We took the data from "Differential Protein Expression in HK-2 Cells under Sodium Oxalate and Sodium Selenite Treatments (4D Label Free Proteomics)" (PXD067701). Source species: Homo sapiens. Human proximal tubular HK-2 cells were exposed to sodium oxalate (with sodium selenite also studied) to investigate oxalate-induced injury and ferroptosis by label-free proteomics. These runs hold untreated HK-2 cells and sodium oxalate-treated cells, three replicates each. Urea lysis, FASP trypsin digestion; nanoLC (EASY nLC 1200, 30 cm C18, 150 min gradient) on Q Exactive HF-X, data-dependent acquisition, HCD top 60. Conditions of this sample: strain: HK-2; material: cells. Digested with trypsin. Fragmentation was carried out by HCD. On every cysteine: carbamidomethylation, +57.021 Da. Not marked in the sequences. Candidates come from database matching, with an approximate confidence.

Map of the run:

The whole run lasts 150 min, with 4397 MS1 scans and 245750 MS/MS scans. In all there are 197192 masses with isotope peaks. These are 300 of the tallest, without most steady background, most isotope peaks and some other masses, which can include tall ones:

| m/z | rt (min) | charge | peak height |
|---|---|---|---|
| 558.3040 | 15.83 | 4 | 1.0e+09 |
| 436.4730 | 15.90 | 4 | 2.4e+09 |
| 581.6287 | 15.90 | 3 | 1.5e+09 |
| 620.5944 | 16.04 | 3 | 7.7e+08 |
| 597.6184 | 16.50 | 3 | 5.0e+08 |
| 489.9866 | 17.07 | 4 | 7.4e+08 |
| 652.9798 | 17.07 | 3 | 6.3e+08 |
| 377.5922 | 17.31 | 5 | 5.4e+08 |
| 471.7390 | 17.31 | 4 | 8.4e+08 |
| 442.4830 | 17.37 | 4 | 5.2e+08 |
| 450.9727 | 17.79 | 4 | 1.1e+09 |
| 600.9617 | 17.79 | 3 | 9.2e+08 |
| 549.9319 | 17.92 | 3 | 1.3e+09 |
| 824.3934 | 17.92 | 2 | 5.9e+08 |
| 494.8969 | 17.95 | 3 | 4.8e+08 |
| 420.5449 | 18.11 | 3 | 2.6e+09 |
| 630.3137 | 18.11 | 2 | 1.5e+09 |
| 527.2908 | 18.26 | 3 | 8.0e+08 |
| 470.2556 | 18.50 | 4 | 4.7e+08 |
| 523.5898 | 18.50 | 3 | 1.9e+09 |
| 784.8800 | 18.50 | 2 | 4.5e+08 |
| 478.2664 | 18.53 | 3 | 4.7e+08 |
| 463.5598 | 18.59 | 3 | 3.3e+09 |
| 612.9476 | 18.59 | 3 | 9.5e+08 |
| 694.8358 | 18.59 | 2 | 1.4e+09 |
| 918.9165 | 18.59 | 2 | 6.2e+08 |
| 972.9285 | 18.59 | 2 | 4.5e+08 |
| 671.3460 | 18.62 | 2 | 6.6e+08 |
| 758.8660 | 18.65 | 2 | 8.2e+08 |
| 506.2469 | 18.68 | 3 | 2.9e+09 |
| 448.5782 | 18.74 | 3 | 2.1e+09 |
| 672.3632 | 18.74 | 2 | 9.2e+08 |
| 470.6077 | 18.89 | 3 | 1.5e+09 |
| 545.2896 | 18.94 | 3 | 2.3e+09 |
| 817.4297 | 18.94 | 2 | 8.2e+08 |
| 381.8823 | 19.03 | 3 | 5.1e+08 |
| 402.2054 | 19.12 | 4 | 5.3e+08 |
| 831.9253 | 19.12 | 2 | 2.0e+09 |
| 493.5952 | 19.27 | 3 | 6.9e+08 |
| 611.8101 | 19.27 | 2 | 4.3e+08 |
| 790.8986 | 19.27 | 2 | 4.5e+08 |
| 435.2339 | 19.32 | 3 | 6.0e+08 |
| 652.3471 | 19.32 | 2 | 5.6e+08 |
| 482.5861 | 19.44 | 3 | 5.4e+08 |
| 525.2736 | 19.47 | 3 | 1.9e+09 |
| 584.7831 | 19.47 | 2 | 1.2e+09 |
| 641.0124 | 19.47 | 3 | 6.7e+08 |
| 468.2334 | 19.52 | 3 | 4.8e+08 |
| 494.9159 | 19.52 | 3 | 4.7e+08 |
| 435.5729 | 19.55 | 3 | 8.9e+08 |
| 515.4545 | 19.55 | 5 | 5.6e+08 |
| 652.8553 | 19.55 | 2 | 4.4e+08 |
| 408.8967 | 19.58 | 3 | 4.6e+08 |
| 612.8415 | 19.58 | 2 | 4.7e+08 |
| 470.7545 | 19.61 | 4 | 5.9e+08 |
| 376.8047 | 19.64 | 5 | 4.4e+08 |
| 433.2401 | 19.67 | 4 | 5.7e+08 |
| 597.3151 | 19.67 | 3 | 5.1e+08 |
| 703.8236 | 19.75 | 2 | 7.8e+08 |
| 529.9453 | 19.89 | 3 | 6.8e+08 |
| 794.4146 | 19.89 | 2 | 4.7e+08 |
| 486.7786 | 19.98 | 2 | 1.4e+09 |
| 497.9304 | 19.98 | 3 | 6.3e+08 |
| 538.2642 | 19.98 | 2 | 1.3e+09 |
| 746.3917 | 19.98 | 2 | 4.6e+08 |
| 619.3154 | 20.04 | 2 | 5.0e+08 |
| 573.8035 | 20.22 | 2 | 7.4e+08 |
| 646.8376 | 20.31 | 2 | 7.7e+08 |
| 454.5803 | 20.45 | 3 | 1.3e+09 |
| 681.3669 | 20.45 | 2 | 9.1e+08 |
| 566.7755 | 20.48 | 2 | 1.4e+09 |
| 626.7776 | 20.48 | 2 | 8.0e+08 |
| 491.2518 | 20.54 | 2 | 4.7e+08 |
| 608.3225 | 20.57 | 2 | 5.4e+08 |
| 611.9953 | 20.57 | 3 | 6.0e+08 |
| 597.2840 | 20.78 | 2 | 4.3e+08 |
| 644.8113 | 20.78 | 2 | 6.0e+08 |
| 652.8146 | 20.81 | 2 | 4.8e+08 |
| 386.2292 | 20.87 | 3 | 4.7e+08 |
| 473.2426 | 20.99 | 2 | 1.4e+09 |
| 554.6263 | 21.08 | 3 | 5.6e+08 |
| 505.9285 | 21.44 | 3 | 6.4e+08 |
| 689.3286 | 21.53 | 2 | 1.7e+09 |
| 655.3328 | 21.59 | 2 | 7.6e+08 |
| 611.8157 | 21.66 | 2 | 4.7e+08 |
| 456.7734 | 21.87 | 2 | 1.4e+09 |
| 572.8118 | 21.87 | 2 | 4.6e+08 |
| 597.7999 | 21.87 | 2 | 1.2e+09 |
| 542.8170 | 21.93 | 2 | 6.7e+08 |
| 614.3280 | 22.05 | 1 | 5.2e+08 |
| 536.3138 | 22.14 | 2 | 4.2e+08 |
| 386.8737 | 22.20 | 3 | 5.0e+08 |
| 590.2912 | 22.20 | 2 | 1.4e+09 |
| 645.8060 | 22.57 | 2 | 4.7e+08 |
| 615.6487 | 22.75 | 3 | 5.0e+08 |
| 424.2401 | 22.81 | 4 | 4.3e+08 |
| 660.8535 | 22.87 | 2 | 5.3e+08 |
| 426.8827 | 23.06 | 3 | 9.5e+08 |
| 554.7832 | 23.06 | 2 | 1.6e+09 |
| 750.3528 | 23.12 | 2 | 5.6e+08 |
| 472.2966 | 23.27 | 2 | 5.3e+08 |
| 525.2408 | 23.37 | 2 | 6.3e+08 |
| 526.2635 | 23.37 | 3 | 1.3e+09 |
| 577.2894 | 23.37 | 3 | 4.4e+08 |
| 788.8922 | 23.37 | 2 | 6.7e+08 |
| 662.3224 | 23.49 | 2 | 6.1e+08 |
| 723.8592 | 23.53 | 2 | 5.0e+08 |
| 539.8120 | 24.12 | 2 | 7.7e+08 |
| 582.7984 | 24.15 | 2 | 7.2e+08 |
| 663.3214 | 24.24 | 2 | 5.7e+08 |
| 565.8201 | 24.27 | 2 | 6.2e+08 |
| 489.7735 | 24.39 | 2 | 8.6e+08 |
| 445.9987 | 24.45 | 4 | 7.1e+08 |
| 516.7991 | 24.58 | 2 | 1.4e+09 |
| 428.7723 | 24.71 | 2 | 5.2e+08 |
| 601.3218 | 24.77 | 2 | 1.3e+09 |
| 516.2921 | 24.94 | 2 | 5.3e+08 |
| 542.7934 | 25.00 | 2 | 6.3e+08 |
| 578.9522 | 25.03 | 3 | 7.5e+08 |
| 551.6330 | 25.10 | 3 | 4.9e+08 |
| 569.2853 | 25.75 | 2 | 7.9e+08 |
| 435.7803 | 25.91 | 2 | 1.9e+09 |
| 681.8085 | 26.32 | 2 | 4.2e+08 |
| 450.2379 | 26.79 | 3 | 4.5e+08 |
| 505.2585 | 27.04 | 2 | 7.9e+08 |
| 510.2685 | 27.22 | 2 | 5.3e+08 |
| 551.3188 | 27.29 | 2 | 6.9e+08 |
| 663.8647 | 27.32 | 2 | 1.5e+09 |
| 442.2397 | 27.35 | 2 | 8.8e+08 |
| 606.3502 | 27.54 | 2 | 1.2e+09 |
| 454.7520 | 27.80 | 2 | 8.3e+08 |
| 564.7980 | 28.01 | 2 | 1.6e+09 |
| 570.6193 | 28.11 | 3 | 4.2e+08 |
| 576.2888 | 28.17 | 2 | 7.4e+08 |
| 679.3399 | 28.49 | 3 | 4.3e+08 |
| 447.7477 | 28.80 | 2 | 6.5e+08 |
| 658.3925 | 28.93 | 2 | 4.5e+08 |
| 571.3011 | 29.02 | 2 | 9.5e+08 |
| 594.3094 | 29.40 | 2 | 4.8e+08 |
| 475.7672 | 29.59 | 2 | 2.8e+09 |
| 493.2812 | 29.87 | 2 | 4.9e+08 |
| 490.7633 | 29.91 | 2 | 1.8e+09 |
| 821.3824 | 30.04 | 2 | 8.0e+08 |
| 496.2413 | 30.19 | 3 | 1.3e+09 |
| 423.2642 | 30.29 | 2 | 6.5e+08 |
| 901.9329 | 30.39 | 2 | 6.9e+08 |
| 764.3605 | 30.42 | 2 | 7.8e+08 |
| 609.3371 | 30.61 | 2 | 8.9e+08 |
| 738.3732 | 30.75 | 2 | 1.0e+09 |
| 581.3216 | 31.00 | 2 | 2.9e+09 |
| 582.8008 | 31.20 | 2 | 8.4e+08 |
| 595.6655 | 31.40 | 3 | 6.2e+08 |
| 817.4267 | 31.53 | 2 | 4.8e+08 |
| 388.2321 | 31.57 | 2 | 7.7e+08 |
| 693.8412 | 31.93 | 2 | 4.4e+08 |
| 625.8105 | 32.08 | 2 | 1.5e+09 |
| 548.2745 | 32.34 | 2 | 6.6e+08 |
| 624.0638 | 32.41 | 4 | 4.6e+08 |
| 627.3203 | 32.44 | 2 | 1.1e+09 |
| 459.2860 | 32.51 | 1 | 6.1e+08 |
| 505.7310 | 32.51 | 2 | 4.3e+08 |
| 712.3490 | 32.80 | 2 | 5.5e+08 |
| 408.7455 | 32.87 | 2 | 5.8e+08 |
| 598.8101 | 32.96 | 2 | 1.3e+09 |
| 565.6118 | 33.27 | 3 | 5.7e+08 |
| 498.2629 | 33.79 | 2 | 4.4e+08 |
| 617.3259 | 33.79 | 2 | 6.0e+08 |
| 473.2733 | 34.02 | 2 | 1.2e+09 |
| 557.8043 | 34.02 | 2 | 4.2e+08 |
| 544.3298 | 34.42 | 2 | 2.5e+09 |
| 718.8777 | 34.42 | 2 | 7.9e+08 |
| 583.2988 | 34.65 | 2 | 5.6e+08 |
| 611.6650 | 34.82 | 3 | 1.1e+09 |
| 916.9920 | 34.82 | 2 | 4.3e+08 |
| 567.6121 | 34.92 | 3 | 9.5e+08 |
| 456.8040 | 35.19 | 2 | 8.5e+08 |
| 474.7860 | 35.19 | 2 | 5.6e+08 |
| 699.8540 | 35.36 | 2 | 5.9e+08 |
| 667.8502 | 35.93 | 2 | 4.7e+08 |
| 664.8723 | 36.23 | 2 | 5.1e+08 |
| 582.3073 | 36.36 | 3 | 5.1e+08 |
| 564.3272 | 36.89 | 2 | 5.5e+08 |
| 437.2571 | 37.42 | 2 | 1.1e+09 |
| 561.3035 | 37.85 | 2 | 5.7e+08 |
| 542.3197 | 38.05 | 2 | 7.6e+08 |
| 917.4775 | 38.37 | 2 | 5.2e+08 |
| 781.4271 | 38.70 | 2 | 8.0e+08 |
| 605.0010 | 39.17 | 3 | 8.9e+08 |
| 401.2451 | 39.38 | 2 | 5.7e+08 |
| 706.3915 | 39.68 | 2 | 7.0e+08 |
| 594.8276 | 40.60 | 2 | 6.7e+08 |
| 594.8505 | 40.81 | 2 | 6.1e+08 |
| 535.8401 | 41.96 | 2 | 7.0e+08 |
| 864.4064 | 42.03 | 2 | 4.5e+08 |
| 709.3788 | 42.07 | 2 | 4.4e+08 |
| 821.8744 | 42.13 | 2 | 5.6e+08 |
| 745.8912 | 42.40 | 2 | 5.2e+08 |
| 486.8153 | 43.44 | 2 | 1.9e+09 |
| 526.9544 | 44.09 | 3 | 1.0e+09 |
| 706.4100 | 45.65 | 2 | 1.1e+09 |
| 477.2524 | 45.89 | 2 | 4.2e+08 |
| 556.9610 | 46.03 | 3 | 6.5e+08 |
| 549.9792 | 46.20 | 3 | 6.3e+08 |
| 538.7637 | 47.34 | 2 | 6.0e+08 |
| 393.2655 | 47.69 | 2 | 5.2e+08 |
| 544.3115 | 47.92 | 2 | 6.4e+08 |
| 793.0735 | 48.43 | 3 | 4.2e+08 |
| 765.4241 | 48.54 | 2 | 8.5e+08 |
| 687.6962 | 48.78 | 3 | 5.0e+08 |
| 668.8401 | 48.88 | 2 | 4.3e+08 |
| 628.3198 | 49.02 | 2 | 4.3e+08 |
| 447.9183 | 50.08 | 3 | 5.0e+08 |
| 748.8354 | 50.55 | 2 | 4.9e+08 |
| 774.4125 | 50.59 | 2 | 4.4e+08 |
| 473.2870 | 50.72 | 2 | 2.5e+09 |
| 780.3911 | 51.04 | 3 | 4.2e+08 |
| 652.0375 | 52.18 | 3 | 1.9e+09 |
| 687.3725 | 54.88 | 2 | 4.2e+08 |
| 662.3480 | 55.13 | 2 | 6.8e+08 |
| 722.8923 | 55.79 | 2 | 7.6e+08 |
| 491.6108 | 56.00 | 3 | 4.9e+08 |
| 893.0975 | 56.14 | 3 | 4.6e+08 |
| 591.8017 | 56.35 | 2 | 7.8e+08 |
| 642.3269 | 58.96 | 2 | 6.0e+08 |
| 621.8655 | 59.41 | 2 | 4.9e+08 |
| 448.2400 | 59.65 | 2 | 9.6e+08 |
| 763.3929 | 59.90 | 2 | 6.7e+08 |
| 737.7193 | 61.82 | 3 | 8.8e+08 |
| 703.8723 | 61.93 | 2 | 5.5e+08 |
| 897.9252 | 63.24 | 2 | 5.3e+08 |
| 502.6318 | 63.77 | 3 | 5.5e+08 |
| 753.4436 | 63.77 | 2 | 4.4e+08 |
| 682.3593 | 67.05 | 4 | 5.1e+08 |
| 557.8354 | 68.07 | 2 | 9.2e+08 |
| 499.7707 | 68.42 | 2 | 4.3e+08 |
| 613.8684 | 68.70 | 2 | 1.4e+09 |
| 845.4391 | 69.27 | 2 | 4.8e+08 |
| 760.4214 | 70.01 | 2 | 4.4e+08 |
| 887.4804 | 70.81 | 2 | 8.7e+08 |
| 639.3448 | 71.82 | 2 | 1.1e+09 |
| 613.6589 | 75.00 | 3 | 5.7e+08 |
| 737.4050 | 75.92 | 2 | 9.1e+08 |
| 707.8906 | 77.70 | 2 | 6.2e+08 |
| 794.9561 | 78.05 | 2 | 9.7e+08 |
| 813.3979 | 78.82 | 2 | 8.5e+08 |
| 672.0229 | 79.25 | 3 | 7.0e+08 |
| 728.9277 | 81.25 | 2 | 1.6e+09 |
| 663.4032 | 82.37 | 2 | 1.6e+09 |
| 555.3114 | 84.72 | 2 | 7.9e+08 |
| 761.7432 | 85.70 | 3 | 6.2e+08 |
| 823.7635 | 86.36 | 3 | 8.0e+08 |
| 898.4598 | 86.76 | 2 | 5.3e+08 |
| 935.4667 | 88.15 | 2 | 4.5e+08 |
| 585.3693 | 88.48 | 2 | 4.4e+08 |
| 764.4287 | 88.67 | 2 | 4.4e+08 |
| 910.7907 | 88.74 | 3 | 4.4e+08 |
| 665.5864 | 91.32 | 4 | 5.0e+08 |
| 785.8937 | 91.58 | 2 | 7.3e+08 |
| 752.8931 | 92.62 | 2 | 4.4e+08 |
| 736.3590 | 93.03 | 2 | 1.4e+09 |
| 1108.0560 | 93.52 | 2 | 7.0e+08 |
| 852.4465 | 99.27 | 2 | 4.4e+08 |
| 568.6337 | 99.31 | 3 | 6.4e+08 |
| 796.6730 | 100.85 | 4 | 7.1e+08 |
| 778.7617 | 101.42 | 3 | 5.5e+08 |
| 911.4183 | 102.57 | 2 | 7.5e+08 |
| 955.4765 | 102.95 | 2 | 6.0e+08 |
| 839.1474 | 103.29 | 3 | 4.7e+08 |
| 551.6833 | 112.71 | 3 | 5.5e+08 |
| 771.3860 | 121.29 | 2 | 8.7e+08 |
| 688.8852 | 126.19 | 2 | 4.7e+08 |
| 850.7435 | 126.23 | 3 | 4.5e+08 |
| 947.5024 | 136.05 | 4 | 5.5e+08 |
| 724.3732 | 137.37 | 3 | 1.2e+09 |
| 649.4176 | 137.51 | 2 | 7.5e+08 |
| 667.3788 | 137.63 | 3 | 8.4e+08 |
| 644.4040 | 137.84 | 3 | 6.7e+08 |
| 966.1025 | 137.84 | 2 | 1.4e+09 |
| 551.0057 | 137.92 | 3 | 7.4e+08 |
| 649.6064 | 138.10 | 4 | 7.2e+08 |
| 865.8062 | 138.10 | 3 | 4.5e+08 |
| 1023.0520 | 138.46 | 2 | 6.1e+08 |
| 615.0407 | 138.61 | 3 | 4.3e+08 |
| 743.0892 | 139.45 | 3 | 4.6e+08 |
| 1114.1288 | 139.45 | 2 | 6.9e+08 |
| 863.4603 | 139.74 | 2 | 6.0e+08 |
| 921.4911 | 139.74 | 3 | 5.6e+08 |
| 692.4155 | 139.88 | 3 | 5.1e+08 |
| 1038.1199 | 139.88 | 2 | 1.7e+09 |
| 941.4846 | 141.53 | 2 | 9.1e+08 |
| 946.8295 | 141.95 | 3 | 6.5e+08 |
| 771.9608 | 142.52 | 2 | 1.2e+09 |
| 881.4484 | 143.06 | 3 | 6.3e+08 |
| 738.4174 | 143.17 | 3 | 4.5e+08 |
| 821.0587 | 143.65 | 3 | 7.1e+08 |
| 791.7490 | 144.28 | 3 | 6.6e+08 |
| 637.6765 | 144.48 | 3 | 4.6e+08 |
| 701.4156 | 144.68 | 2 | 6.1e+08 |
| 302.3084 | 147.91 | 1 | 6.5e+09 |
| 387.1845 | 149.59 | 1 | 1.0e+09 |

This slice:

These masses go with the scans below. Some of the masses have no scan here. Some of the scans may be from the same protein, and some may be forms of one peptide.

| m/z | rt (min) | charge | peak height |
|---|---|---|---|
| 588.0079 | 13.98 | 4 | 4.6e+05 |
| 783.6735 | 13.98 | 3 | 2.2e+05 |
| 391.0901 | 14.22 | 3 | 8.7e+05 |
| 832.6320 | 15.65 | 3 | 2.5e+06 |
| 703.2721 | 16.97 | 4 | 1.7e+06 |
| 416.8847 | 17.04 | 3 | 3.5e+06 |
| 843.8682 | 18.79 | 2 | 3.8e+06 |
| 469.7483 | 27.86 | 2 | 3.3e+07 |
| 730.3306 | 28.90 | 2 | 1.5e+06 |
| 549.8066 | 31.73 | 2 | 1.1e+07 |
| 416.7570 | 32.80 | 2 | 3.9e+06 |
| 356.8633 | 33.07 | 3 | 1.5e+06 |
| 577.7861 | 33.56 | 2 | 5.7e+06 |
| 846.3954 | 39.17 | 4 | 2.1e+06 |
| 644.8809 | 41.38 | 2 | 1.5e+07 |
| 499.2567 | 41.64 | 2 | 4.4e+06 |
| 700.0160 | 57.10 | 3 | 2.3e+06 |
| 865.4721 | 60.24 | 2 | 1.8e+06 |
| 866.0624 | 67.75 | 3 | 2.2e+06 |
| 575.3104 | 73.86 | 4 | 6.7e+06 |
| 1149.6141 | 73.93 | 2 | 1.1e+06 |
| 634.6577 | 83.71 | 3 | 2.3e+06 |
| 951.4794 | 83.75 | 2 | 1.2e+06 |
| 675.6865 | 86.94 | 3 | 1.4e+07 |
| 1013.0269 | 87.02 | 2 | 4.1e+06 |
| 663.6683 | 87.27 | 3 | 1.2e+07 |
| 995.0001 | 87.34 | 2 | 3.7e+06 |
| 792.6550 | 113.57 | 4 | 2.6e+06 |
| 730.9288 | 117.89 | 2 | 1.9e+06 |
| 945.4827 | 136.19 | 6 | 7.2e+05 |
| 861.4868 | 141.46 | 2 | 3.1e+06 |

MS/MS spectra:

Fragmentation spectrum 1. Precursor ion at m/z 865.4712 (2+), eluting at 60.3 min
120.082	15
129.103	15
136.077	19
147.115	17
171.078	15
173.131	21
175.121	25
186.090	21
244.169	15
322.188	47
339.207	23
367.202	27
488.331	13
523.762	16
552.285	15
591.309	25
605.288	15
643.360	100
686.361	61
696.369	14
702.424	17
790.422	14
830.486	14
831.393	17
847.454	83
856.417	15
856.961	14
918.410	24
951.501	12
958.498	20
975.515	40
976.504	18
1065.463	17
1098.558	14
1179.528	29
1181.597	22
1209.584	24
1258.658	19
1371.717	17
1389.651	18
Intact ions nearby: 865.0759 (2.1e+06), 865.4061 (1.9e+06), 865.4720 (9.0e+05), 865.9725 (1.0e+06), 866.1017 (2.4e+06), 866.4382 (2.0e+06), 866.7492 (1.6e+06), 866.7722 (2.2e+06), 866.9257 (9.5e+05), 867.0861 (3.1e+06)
Ions assigned: 147.12: y1 +K | 951.50: b10 | 1181.60: b12 +MV | 591.31: b12^2 | 129.10: y1-H2O | 367.20: b3-NH3 | 856.96: prec-NH3^2
Best match: NRLPAAGVGDMVMATVK
Est. probability: 0.45
Source protein: Large ribosomal subunit protein uL14 (RPL23, P62829), if the peptide is right

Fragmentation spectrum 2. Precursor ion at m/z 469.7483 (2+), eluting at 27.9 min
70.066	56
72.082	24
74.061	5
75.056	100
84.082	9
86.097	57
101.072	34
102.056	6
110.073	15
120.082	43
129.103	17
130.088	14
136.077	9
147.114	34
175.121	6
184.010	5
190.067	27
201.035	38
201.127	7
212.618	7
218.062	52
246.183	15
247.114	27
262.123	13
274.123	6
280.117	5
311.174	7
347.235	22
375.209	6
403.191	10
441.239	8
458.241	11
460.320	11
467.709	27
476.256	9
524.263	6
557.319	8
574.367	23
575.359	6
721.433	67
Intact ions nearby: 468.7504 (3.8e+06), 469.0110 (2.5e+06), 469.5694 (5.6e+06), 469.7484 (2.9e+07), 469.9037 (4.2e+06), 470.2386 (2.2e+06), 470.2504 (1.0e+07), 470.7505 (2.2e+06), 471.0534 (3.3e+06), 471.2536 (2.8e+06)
Ions assigned: 147.11: y1 +K | 246.18: y2 +V | 347.24: y3 +T | 460.32: y4 +L | 574.37: y5 +N | 721.43: y6 +F | 441.24: y7^2 +C | 218.06: b2 +GC | 129.10: y1-H2O | 130.09: y1-NH3 | 190.07: a2 | 201.13: int. TV | 262.12: int. FN | 375.21: int. FNL | 476.26: int. FNLT | 72.08: immonium V | 74.06: immonium T | 84.08: immonium K-NH3 | 86.10: immonium L/I | 120.08: immonium F
Best match: GCFNLTVK
Est. probability: 0.99
Source protein: Histone deacetylase 2 (HDAC2, Q92769)

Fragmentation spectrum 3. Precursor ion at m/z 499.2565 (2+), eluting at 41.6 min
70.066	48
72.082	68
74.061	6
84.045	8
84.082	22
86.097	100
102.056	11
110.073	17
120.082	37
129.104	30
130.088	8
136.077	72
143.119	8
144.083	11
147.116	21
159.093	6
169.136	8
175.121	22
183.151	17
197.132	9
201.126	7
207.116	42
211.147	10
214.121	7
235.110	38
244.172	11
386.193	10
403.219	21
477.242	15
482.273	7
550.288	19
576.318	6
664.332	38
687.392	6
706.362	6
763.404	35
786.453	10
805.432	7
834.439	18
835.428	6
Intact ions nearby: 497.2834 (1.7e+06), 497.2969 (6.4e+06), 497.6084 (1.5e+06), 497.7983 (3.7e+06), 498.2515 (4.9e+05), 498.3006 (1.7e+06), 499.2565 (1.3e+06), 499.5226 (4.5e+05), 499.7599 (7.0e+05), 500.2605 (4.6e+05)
Ions assigned: 175.12: y1 +R | 403.22: y3 +PM | 550.29: y4 +F | 664.33: y5 +N | 763.40: y6 +V | 834.44: y7 +A | 235.11: b2 +YA | 386.19: y3-NH3 | 207.12: a2 | 214.12: int. VN | 70.07: immonium P | 72.08: immonium V | 120.08: immonium F | 136.08: immonium Y
Best match: YAVNFPMR
Est. probability: 0.99
Source protein: Histone deacetylase 2 (HDAC2, Q92769)

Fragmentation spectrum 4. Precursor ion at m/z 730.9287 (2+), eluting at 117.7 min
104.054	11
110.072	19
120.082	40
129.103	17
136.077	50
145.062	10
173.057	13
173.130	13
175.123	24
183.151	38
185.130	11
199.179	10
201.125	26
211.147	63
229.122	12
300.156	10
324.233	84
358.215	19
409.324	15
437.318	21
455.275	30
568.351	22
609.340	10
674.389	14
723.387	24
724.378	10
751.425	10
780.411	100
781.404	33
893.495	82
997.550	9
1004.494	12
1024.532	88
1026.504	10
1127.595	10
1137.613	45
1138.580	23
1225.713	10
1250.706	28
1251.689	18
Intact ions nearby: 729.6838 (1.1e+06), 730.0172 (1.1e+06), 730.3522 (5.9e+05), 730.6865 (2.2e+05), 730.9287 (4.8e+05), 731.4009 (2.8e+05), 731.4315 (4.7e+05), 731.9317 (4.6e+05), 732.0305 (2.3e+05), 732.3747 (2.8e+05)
Ions assigned: 175.12: y1 +R | 609.34: y5 | 723.39: y7 +GG | 780.41: y8 +G | 893.50: y9 +L | 1024.53: y10 +M | 1137.61: y11 +L | 1250.71: y12 +L | 674.39: y13^2 +P | 211.15: b2 +LP | 324.23: b3 +L | 437.32: b4 +L | 183.15: a2 | 409.32: a4 | 455.28: int. PLLM | 104.05: immonium M | 136.08: immonium Y
Best match: LPLLMLGGGGYTIR
Est. probability: 0.99
Source protein: Histone deacetylase 2 (HDAC2, Q92769)

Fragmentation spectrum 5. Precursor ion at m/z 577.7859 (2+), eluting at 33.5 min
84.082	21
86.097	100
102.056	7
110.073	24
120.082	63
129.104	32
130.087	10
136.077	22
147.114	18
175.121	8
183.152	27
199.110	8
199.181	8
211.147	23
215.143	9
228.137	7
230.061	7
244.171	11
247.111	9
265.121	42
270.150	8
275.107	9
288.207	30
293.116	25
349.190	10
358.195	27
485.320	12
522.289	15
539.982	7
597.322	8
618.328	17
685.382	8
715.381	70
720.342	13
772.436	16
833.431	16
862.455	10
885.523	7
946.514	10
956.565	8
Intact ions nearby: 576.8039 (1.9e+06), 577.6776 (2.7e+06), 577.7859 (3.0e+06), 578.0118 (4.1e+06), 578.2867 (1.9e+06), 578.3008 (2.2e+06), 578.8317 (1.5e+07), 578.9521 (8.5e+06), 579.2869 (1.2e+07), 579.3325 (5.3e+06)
Ions assigned: 175.12: y1 +R | 288.21: y2 +L | 618.33: y6 | 715.38: y7 +P | 358.20: y7^2 | 862.46: y8 +F | 293.12: b2 +EY | 349.19: y7-H2O^2 | 275.11: b2-H2O | 102.06: a1 | 265.12: a2 | 86.10: immonium L/I | 120.08: immonium F | 136.08: immonium Y
Best match: EYFPGTGDLR
Est. probability: 0.99
Source protein: Histone deacetylase 2 (HDAC2, Q92769) (or a close relative)

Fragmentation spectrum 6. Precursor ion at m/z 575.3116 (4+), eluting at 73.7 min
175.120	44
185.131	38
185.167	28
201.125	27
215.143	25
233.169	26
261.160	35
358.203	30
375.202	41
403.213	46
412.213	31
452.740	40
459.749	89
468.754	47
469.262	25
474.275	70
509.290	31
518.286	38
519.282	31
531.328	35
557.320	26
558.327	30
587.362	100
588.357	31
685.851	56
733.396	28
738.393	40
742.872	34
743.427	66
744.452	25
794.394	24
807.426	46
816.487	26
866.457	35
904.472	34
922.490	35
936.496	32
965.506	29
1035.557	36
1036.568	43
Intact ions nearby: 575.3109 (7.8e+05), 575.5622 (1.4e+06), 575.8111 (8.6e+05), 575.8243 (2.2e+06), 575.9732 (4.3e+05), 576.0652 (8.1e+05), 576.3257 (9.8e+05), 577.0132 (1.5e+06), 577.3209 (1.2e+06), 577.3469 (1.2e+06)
Ions assigned: 261.16: y2 +NK | 375.20: y3 +N | 474.28: y4 +V | 587.36: y5 +I | 816.49: b7 | 685.85: b11^2 | 742.87: b12^2 +N | 904.47: b16-NH3^2
Best match: RKDGVFLYFEDNAGVIVNNK
Est. probability: 0.90
Source protein: Large ribosomal subunit protein uL14 (RPL23, P62829)

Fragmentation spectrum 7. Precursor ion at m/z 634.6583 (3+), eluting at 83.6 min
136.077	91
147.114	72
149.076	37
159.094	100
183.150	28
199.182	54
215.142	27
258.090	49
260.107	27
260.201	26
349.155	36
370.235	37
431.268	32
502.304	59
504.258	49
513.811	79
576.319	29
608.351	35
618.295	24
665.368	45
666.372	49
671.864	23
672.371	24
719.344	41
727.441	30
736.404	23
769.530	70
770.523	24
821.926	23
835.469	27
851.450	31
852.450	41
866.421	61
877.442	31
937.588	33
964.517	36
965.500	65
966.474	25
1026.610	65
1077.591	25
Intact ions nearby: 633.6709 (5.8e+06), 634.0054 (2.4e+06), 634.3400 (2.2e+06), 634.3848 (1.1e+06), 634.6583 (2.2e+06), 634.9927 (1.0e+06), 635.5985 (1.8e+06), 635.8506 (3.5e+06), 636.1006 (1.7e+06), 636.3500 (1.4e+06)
Ions assigned: 147.11: y1 +K | 260.20: y2 +I | 608.35: y5 +SNF | 835.47: y7 +NL | 964.52: y8 +E | 1077.59: y9 +L | 671.86: y11^2 +HQ | 821.93: y13^2 +NW | 260.11: b2 +MQ | 349.16: b5^2 +NWH | 877.44: y14-NH3^2 | 159.09: immonium W | 672.37: y11^2 isotope
Best match: MQNWHQLENLSNFIK
Est. probability: 0.99
Source protein: Calponin-2 (CNN2, Q99439)

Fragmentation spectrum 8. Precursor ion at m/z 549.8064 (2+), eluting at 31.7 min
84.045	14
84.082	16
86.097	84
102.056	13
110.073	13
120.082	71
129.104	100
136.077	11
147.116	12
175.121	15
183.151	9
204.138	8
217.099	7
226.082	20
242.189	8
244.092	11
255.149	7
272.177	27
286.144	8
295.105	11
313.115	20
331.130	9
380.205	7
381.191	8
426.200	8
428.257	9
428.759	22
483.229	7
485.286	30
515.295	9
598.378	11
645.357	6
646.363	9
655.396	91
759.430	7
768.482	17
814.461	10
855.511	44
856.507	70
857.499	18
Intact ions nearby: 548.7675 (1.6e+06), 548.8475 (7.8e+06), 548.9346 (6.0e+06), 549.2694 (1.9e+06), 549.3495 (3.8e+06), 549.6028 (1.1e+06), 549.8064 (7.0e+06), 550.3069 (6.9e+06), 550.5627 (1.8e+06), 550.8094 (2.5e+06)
Ions assigned: 175.12: y1 +R | 272.18: y2 +P | 485.29: y4 +NV | 598.38: y5 +I | 655.40: y6 +G | 768.48: y7 +L | 855.51: y8 +S | 428.26: y8^2 | 244.09: b2 +EN | 331.13: b3 +S | 255.15: y2-NH3 | 226.08: b2-H2O | 313.12: b3-H2O | 426.20: b4-H2O | 483.23: b5-H2O | 102.06: a1 | 84.05: immonium E-H2O | 86.10: immonium L/I
Best match: ENSLGINVPR
Est. probability: 0.99
Source protein: UTP--glucose-1-phosphate uridylyltransferase (UGP2, Q16851)

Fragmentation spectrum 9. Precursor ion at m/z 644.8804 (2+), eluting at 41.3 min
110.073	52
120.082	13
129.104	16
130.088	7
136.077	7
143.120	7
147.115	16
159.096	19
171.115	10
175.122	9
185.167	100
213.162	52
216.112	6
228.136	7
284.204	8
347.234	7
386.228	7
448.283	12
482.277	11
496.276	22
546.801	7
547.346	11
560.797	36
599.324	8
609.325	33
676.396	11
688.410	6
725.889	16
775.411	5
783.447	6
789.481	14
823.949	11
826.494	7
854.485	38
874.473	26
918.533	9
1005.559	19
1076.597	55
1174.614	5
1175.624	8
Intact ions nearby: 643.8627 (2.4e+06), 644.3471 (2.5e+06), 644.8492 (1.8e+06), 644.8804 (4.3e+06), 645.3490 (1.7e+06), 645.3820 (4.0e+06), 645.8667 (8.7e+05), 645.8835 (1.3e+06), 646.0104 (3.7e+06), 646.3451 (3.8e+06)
Ions assigned: nothing assigned
Best match: unknown

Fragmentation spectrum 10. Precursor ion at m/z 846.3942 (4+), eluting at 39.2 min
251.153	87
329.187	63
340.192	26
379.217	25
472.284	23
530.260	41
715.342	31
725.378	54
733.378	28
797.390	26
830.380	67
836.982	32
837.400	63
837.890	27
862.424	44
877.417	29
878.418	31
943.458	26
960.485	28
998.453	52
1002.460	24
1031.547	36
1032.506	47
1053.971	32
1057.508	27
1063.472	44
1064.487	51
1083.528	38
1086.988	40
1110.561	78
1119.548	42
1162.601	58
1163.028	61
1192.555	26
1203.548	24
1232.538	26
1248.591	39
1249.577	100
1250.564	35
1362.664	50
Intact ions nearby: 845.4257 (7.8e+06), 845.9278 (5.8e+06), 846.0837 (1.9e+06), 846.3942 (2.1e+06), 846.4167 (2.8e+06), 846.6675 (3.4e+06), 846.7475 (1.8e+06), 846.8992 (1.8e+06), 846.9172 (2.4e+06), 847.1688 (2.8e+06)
Ions assigned: 837.40: y7 | 1086.99: y19^2 | 1232.54: y22^2 +GFS
Best match: FGSSPLDQSGFSPSVQSHSHSFNQSSSSQWR
Est. probability: 0.30
Source protein: RNA-binding protein 7 (RBM7, Q9Y580), if the peptide is right

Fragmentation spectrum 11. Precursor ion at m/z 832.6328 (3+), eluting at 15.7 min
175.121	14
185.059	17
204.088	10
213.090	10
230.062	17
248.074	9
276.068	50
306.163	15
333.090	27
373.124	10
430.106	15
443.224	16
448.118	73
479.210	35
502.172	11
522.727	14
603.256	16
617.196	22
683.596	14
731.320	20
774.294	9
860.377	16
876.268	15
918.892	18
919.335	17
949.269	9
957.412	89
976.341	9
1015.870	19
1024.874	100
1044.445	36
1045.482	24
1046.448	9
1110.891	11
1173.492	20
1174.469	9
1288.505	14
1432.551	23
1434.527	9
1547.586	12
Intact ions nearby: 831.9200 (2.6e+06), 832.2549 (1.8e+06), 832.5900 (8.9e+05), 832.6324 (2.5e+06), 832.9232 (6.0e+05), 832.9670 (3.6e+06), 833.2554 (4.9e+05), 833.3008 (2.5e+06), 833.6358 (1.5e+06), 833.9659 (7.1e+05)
Ions assigned: 175.12: y1 +R | 306.16: y2 +M | 443.22: y3 +H | 603.26: y4 +C | 731.32: y5 +Q | 957.41: y7 +PE | 479.21: y7^2 | 1044.45: y8 +S | 522.73: y8^2 | 1173.49: y9 +E | 1288.51: y10 +D | 1432.55: y12 +GS | 1547.59: y13 +D | 774.29: y13^2 | 976.34: y16^2 +DCE | 1024.87: y17^2 +P | 1110.89: y19^2 +GD | 276.07: b2 +CD | 333.09: b3 +G | 448.12: b4 +D | 949.27: b8 | 1015.87: y17-H2O^2 | 430.11: b4-H2O | 248.07: a2 | 213.09: int. DP | 373.12: int. PDC | 617.20: int. PDCED
Best match: CDGDPDCEDGSDESPEQCHMR
Est. probability: 0.99
Source protein: Very low-density lipoprotein receptor (VLDLR, P98155)

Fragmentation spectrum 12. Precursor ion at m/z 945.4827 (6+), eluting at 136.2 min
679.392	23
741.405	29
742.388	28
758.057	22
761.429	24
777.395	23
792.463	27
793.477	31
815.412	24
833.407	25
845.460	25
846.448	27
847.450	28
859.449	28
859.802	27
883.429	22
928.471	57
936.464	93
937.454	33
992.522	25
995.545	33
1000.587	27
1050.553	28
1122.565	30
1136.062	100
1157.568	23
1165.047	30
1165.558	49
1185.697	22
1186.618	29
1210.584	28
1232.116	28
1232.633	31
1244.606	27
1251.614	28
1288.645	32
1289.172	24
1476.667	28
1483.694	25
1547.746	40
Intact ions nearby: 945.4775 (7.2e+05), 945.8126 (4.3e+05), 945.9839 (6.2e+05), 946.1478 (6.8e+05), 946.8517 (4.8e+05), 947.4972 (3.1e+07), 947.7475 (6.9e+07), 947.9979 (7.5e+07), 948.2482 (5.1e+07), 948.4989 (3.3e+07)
Ions assigned: nothing assigned
Best match: not identified

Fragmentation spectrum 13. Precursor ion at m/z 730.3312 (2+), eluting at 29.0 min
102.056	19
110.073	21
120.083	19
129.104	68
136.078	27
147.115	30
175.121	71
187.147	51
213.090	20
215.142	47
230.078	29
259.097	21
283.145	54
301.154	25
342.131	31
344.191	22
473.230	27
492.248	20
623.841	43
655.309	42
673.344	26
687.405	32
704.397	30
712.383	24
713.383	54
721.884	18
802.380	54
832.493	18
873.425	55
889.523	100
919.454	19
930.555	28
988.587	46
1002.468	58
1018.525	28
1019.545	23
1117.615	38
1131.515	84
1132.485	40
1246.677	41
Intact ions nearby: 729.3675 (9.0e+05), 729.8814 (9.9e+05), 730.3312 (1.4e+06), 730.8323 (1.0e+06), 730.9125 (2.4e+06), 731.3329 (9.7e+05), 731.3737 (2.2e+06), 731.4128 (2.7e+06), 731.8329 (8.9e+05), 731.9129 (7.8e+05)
Ions assigned: 175.12: y1 +R | 492.25: y4 +TTD | 655.31: y5 +Y | 802.38: y6 +F | 873.43: y7 +A | 1002.47: y8 +E | 1131.52: y9 +E | 230.08: b3 +GDG | 102.06: immonium E | 120.08: immonium F | 136.08: immonium Y
Best match: GDGVEEAFYTTDR
Est. probability: 0.99
Source protein: Histone deacetylase 2 (HDAC2, Q92769) (or a close relative)

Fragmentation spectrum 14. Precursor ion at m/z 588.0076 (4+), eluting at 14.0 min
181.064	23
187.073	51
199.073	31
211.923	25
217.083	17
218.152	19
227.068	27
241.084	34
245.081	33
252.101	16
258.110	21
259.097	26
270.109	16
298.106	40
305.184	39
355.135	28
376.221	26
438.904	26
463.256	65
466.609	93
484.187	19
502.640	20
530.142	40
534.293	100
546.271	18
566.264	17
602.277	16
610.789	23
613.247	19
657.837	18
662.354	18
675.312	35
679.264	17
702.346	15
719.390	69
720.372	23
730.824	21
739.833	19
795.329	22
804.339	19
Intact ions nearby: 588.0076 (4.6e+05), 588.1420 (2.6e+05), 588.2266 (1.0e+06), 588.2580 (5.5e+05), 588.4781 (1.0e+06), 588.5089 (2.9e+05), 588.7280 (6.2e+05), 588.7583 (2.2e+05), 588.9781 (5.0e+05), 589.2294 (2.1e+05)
Ions assigned: 546.27: y9^2 | 610.79: y10^2 +E | 675.31: y11^2 +E | 739.83: y12^2 +E | 804.34: y13^2 +E | 613.25: b6 | 602.28: y10-NH3^2 | 730.82: y12-H2O^2
Best match: AGPEEEEEEEEEDEEGEKKK
Est. probability: 0.90
Source protein: GDNF-inducible zinc finger protein 1 (GZF1, Q9H116)

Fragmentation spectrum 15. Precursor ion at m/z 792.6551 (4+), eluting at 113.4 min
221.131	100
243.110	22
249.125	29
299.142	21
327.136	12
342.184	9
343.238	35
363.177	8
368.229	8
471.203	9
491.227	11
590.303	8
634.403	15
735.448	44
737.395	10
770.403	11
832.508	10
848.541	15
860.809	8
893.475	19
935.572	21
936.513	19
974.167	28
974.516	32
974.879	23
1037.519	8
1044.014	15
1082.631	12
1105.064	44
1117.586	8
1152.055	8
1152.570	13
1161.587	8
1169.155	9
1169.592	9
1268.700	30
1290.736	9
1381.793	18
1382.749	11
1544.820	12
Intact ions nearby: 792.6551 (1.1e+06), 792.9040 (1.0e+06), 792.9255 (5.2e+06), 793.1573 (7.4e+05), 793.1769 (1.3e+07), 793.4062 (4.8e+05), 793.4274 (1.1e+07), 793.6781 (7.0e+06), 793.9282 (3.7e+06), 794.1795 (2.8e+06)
Ions assigned: nothing assigned
Best match: unassigned

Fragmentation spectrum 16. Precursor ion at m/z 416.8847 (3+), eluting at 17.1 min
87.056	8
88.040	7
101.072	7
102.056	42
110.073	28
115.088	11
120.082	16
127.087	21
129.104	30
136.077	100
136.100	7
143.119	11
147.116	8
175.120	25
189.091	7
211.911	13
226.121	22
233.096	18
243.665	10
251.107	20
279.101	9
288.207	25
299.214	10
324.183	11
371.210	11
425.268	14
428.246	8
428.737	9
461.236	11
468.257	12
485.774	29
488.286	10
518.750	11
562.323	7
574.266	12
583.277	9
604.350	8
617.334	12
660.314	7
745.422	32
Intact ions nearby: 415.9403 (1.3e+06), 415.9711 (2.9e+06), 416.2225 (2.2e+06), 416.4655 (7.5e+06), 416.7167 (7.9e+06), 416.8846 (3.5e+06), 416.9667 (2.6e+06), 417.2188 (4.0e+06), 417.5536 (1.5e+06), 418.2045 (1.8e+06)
Ions assigned: 175.12: y1 +R | 288.21: y2 +L | 488.29: y4 +AE | 617.33: y5 +E | 745.42: y6 +K | 485.77: y8^2 +PQ | 324.18: y8^3 | 279.10: b2 +YD | 428.25: y7-H2O^2 | 428.74: y7-NH3^2 | 251.11: a2 | 226.12: int. PQ | 88.04: immonium D | 101.07: immonium Q | 102.06: immonium E | 136.08: immonium Y
Best match: YDPQKEAELR
Est. probability: 0.99
Source protein: Calponin-2 (CNN2, Q99439)

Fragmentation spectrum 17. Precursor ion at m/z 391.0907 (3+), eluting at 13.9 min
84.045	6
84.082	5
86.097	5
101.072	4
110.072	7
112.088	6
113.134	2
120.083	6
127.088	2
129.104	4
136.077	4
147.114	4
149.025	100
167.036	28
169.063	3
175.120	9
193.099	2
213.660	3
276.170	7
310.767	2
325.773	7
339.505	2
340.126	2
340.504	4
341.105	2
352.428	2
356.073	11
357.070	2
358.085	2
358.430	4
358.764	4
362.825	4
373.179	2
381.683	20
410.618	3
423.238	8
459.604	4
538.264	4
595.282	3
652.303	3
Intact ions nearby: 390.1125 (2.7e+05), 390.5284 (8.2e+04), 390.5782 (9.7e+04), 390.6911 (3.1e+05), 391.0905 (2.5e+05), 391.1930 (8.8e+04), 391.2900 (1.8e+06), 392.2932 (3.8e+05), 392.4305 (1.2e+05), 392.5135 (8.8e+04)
Ions assigned: nothing assigned
Best match: none found

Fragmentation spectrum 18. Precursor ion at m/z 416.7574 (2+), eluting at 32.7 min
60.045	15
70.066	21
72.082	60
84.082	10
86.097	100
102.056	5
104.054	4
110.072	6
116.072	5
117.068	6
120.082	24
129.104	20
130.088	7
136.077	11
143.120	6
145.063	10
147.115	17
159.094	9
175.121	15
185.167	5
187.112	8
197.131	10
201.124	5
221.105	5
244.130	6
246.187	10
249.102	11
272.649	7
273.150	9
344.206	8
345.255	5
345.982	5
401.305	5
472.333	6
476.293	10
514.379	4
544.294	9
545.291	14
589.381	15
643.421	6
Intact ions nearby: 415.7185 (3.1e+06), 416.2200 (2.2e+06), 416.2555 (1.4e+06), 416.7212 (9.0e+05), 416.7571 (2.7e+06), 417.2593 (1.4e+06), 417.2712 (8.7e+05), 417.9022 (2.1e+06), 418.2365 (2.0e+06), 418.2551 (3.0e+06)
Ions assigned: 147.12: y1 +K | 246.19: y2 +V | 345.26: y3 +V | 476.29: y4 +M | 589.38: y5 +L | 145.06: b2 +SG | 244.13: b3 +V | 129.10: y1-H2O | 130.09: y1-NH3 | 60.05: a1 | 117.07: a2 | 344.21: int. VLM | 72.08: immonium V | 84.08: immonium K-NH3 | 86.10: immonium L/I | 104.05: immonium M
Best match: SGVLMVVK
Est. probability: 0.99
Source protein: COX assembly mitochondrial protein homolog (CMC1, Q7Z7K0)

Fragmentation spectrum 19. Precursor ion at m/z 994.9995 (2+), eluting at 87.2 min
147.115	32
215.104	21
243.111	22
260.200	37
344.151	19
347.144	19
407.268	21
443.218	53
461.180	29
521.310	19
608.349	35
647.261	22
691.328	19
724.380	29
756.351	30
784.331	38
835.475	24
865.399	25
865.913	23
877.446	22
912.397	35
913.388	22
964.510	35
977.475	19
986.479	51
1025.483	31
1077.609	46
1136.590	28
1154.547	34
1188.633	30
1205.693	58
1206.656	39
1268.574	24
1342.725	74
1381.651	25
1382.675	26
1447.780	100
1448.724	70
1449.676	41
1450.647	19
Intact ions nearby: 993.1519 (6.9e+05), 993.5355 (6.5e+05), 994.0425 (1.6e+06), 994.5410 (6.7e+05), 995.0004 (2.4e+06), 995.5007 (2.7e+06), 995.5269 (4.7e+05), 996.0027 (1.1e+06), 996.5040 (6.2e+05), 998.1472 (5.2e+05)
Relative to scan 7, the neutral mass is about 87.03 Da heavier. The peaks in common include that scan's y1, y2, y5, y7, y8 and y9. Shifted by that mass: that scan's b2 to 347.14 (b3 here).
Ions assigned: 147.12: y1 +K | 260.20: y2 +I | 407.27: y3 +F | 521.31: y4 +N | 608.35: y5 +S | 835.48: y7 +NL | 964.51: y8 +E | 1077.61: y9 +L | 1342.73: y11 +HQ | 347.14: b3 +SMQ | 461.18: b4 +N | 647.26: b5 +W | 784.33: b6 +H | 912.40: b7 +Q | 1025.48: b8 +L | 1268.57: b10 +EN | 1381.65: b11 +L | 691.33: b11^2 | 865.40: b14^2 +SNF | 1188.63: y10-NH3 | 877.45: y14-NH3^2 | 1450.65: b12-H2O | 986.48: prec-NH3^2 | 243.11: int. QN
Best match: SMQNWHQLENLSNFIK
Est. probability: 0.99
Source protein: Calponin-2 (CNN2, Q99439)

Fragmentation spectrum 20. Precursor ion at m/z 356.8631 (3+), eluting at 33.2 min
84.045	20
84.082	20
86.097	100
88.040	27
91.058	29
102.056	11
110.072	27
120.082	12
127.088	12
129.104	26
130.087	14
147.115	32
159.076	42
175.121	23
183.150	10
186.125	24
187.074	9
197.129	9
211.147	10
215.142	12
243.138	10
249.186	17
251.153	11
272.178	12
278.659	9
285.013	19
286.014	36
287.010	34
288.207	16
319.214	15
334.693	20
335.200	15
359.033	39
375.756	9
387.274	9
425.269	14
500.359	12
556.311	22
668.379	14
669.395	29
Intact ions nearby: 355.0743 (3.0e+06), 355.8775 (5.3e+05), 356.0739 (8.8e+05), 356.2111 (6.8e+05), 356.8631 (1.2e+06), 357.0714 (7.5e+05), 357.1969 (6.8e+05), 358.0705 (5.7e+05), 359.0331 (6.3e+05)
Ions assigned: 175.12: y1 +R | 288.21: y2 +L | 425.27: y3 +H | 556.31: y4 +M | 278.66: y4^2 | 669.40: y5 +L | 335.20: y5^2 | 187.07: b2 +DA | 88.04: a1 | 159.08: a2 | 86.10: immonium L/I | 110.07: immonium H
Best match: DANVLMHLR
Est. probability: 0.99
Source protein: tRNA (guanine(27)-N(2))-dimethyltransferase (TRMT1L, Q7Z2T5)

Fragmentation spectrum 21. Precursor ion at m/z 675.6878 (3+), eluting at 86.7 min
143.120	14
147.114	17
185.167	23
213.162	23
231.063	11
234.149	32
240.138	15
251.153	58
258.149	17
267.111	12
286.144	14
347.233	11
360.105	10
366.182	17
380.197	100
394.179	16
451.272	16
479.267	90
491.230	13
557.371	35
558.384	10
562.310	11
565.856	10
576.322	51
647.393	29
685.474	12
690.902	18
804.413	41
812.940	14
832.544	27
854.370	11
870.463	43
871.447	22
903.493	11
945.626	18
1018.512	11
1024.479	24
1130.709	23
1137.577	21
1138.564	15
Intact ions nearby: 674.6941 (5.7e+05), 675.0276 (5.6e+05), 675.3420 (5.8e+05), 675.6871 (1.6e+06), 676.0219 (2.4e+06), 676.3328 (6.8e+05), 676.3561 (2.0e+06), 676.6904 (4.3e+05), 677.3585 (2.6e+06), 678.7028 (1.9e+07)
Ions assigned: 147.11: y1 +K | 234.15: y2 +S | 347.23: y3 +I | 557.37: y5 +PI | 685.47: y6 +K | 832.54: y7 +F | 945.63: y8 +I | 1130.71: y10 +GQ | 565.86: y10^2 | 647.39: y11^2 +Y | 690.90: y12^2 +S | 812.94: y14^2 +DE | 870.46: y15^2 +D | 286.14: b3 +DGI | 804.41: y14-NH3^2 | 258.15: a3
Best match: DGIDDESYGQIFKPIISK
Est. probability: 0.99
Source protein: Histone deacetylase 2 (HDAC2, Q92769)

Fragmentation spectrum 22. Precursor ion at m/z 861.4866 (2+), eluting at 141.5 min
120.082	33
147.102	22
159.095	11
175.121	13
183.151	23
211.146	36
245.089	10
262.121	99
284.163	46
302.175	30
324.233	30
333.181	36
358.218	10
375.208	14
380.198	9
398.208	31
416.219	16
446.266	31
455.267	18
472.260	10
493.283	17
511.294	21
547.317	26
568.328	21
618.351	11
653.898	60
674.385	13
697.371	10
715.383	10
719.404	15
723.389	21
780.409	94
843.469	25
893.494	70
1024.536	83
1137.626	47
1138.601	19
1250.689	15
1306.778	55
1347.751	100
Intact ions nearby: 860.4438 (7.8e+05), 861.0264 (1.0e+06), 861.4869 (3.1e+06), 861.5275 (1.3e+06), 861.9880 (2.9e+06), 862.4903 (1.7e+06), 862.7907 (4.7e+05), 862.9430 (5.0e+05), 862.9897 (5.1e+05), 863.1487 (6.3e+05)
Against scan 4, the neutral mass is about 261.12 Da heavier. Shared peaks include that scan's y1, y7, y8, y9, y10, y11 and y13^2. Moved by the same mass: that scan's b2 to 472.26 (b4 here).
Ions assigned: 175.12: y1 +R | 723.39: y7 | 780.41: y8 +G | 893.49: y9 +L | 1024.54: y10 +M | 1137.63: y11 +L | 1347.75: y13 +PL | 674.39: y13^2 | 262.12: b2 +FN | 375.21: b3 +L | 472.26: b4 +P | 183.15: int. LP-CO | 211.15: int. LP | 324.23: int. LPL | 358.22: int. LLM | 120.08: immonium F
Best match: FNLPLLMLGGGGYTIR
Est. probability: 0.99
Source protein: Histone deacetylase 2 (HDAC2, Q92769)

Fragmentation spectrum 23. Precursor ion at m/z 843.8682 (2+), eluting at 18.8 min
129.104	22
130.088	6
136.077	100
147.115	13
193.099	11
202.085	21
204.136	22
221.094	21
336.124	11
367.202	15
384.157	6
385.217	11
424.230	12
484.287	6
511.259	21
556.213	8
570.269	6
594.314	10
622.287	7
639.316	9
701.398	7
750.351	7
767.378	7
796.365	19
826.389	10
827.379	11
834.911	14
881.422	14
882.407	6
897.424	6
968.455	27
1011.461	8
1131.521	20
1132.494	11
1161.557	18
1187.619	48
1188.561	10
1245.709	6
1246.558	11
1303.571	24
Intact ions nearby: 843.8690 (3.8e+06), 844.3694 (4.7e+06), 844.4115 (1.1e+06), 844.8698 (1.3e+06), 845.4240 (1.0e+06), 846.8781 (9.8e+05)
Ions assigned: 147.12: y1 +K | 570.27: y4 +YME | 796.37: y6 +PE | 897.42: y7 +T | 1011.46: y8 +N | 202.09: b2 +SN | 129.10: y1-H2O | 130.09: y1-NH3 | 136.08: immonium Y
Best match: SNMTNQNTPEYMEK
Est. probability: 0.85
Source protein: Histone deacetylase 2 (HDAC2, Q92769)

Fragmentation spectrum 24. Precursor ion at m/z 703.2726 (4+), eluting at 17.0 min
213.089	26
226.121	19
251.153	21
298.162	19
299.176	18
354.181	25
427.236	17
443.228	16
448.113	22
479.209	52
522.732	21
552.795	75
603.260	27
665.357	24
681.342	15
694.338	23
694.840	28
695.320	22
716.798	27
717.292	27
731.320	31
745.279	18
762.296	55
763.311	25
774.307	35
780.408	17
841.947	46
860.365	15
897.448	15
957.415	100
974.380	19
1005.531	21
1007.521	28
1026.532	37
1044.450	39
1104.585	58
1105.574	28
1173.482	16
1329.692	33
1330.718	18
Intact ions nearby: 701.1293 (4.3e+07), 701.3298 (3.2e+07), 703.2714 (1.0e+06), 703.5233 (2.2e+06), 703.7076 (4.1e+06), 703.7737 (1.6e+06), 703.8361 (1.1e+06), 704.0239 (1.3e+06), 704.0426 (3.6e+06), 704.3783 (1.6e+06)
Compared with scan 11, the neutral mass is about 314.18 Da heavier. The peaks in common include scan 11's y4, y5, y7, y7^2, y8, y8^2, y9 and y13^2. Shifted by that mass: scan 11's b4 to 762.30 (b6 here).
Ions assigned: 443.23: y3 +HMR | 603.26: y4 +C | 731.32: y5 +Q | 860.37: y6 +E | 957.42: y7 +P | 479.21: y7^2 | 1044.45: y8 +S | 522.73: y8^2 | 1173.48: y9 +E | 716.80: y12^2 +GSD | 774.31: y13^2 +D | 762.30: b6 | 974.38: b8 +PD | 298.16: b2-NH3 | 745.28: b6-NH3
Best match: WKCDGDPDCEDGSDESPEQCHMR
Est. probability: 0.90
Source protein: Very low-density lipoprotein receptor (VLDLR, P98155)

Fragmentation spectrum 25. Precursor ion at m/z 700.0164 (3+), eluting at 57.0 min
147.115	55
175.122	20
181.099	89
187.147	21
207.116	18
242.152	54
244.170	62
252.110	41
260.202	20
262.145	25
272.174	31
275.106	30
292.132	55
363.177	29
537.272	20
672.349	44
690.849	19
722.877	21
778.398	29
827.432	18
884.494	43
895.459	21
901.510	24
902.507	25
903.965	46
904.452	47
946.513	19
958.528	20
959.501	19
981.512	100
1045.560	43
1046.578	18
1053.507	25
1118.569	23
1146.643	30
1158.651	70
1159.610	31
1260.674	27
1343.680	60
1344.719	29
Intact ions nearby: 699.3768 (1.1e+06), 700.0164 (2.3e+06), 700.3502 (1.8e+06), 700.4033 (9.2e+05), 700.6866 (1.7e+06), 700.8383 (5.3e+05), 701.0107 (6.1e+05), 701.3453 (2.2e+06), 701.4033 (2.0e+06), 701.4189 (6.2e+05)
Ions assigned: 147.12: y1 +K | 262.15: y2 +D | 537.27: y4 +FQ | 981.51: y8 | 1118.57: y9 +H | 1343.68: y11 +PQ | 672.35: y11^2 | 722.88: y12^2 +T | 903.97: y15^2 +SFQ | 292.13: b2 +YQ | 778.40: y13-NH3^2 | 275.11: b2-NH3
Best match: YQSFQTPQHPSFLFQDK
Est. probability: 0.99
Source protein: Galectin-3-binding protein (LGALS3BP, Q08380)

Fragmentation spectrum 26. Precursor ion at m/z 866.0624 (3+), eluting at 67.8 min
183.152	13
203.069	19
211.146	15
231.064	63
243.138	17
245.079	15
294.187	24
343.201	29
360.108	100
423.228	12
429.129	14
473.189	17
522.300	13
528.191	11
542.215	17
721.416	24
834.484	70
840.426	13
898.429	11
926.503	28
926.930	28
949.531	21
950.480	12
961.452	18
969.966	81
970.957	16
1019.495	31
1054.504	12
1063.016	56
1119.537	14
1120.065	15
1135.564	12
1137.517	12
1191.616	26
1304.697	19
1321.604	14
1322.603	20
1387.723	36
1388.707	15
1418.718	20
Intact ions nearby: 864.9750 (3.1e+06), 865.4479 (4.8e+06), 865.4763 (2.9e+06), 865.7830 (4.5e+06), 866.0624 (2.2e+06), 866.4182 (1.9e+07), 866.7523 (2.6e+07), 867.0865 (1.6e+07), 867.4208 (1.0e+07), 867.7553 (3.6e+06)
Ions assigned: 1135.56: y9
Best match: TCGDIDECQNPGICSQICINLK via the M+1 peak
Est. probability: 0.45
Source protein: Very low-density lipoprotein receptor (VLDLR, P98155), if the peptide is right

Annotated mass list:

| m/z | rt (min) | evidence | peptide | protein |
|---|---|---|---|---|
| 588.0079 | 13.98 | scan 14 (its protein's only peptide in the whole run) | AGPEEEEEEEEEDEEGEKKK | GZF1 (rests on one peptide) |
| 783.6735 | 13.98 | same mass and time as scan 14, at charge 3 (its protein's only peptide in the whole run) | AGPEEEEEEEEEDEEGEKKK | GZF1 (rests on one peptide) |
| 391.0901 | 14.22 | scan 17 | unlabelled | - |
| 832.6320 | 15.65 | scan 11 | CDGDPDCEDGSDESPEQCHMR | VLDLR |
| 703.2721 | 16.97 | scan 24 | WKCDGDPDCEDGSDESPEQCHMR | VLDLR |
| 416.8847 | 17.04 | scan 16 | YDPQKEAELR | CNN2 |
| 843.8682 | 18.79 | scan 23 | SNMTNQNTPEYMEK | HDAC2 |
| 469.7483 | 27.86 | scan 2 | GCFNLTVK | HDAC2 |
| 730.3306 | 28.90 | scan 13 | GDGVEEAFYTTDR | HDAC2 (or a close relative) |
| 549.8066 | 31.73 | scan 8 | ENSLGINVPR | UGP2 |
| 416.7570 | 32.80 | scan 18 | SGVLMVVK | CMC1 |
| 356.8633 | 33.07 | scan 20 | DANVLMHLR | TRMT1L |
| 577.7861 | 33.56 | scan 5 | EYFPGTGDLR | HDAC2 (or a close relative) |
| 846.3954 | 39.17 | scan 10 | FGSSPLDQSGFSPSVQSHSHSFNQSSSSQWR (only a guess) | RBM7, if the peptide is right |
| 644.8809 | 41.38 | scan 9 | unlabelled | - |
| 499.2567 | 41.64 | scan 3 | YAVNFPMR | HDAC2 |
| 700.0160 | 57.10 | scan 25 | YQSFQTPQHPSFLFQDK | LGALS3BP |
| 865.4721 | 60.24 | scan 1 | NRLPAAGVGDMVMATVK (only a guess) | RPL23, if the peptide is right |
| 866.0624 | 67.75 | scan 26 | TCGDIDECQNPGICSQICINLK via the M+1 peak (only a guess) | VLDLR, if the peptide is right |
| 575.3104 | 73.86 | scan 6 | RKDGVFLYFEDNAGVIVNNK | RPL23 |
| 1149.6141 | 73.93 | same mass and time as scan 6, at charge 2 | RKDGVFLYFEDNAGVIVNNK | RPL23 |
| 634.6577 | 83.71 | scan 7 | MQNWHQLENLSNFIK | CNN2 |
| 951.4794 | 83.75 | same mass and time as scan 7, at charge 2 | MQNWHQLENLSNFIK | CNN2 |
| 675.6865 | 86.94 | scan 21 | DGIDDESYGQIFKPIISK | HDAC2 |
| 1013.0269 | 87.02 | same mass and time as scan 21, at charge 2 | DGIDDESYGQIFKPIISK | HDAC2 |
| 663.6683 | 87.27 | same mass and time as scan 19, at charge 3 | SMQNWHQLENLSNFIK | CNN2 |
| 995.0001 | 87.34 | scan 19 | SMQNWHQLENLSNFIK | CNN2 |
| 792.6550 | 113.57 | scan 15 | unlabelled | - |
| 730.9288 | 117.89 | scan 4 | LPLLMLGGGGYTIR | HDAC2 |
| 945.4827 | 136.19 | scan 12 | unlabelled | - |
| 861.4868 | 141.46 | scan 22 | FNLPLLMLGGGGYTIR | HDAC2 |

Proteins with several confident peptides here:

- Scans 2, 3, 4, 5, 13, 21, 22 and 23: 8 peptides of Histone deacetylase 2 (HDAC2, Q92769). These scans cover residues 181-193, 204-213, 223-248, 273-280, 292-307 and 349-362 of its 488 residues. 2 of the peptides could also come from a close relative.
- Scans 7, 16 and 19: 3 peptides of Calponin-2 (CNN2, Q99439). These scans cover residues 26-35 and 78-93 of its 309 residues.
- Scans 11 and 24: 2 peptides of Very low-density lipoprotein receptor (VLDLR, P98155). These scans cover residues 89-111 of its 873 residues. Scan 26 may belong here too.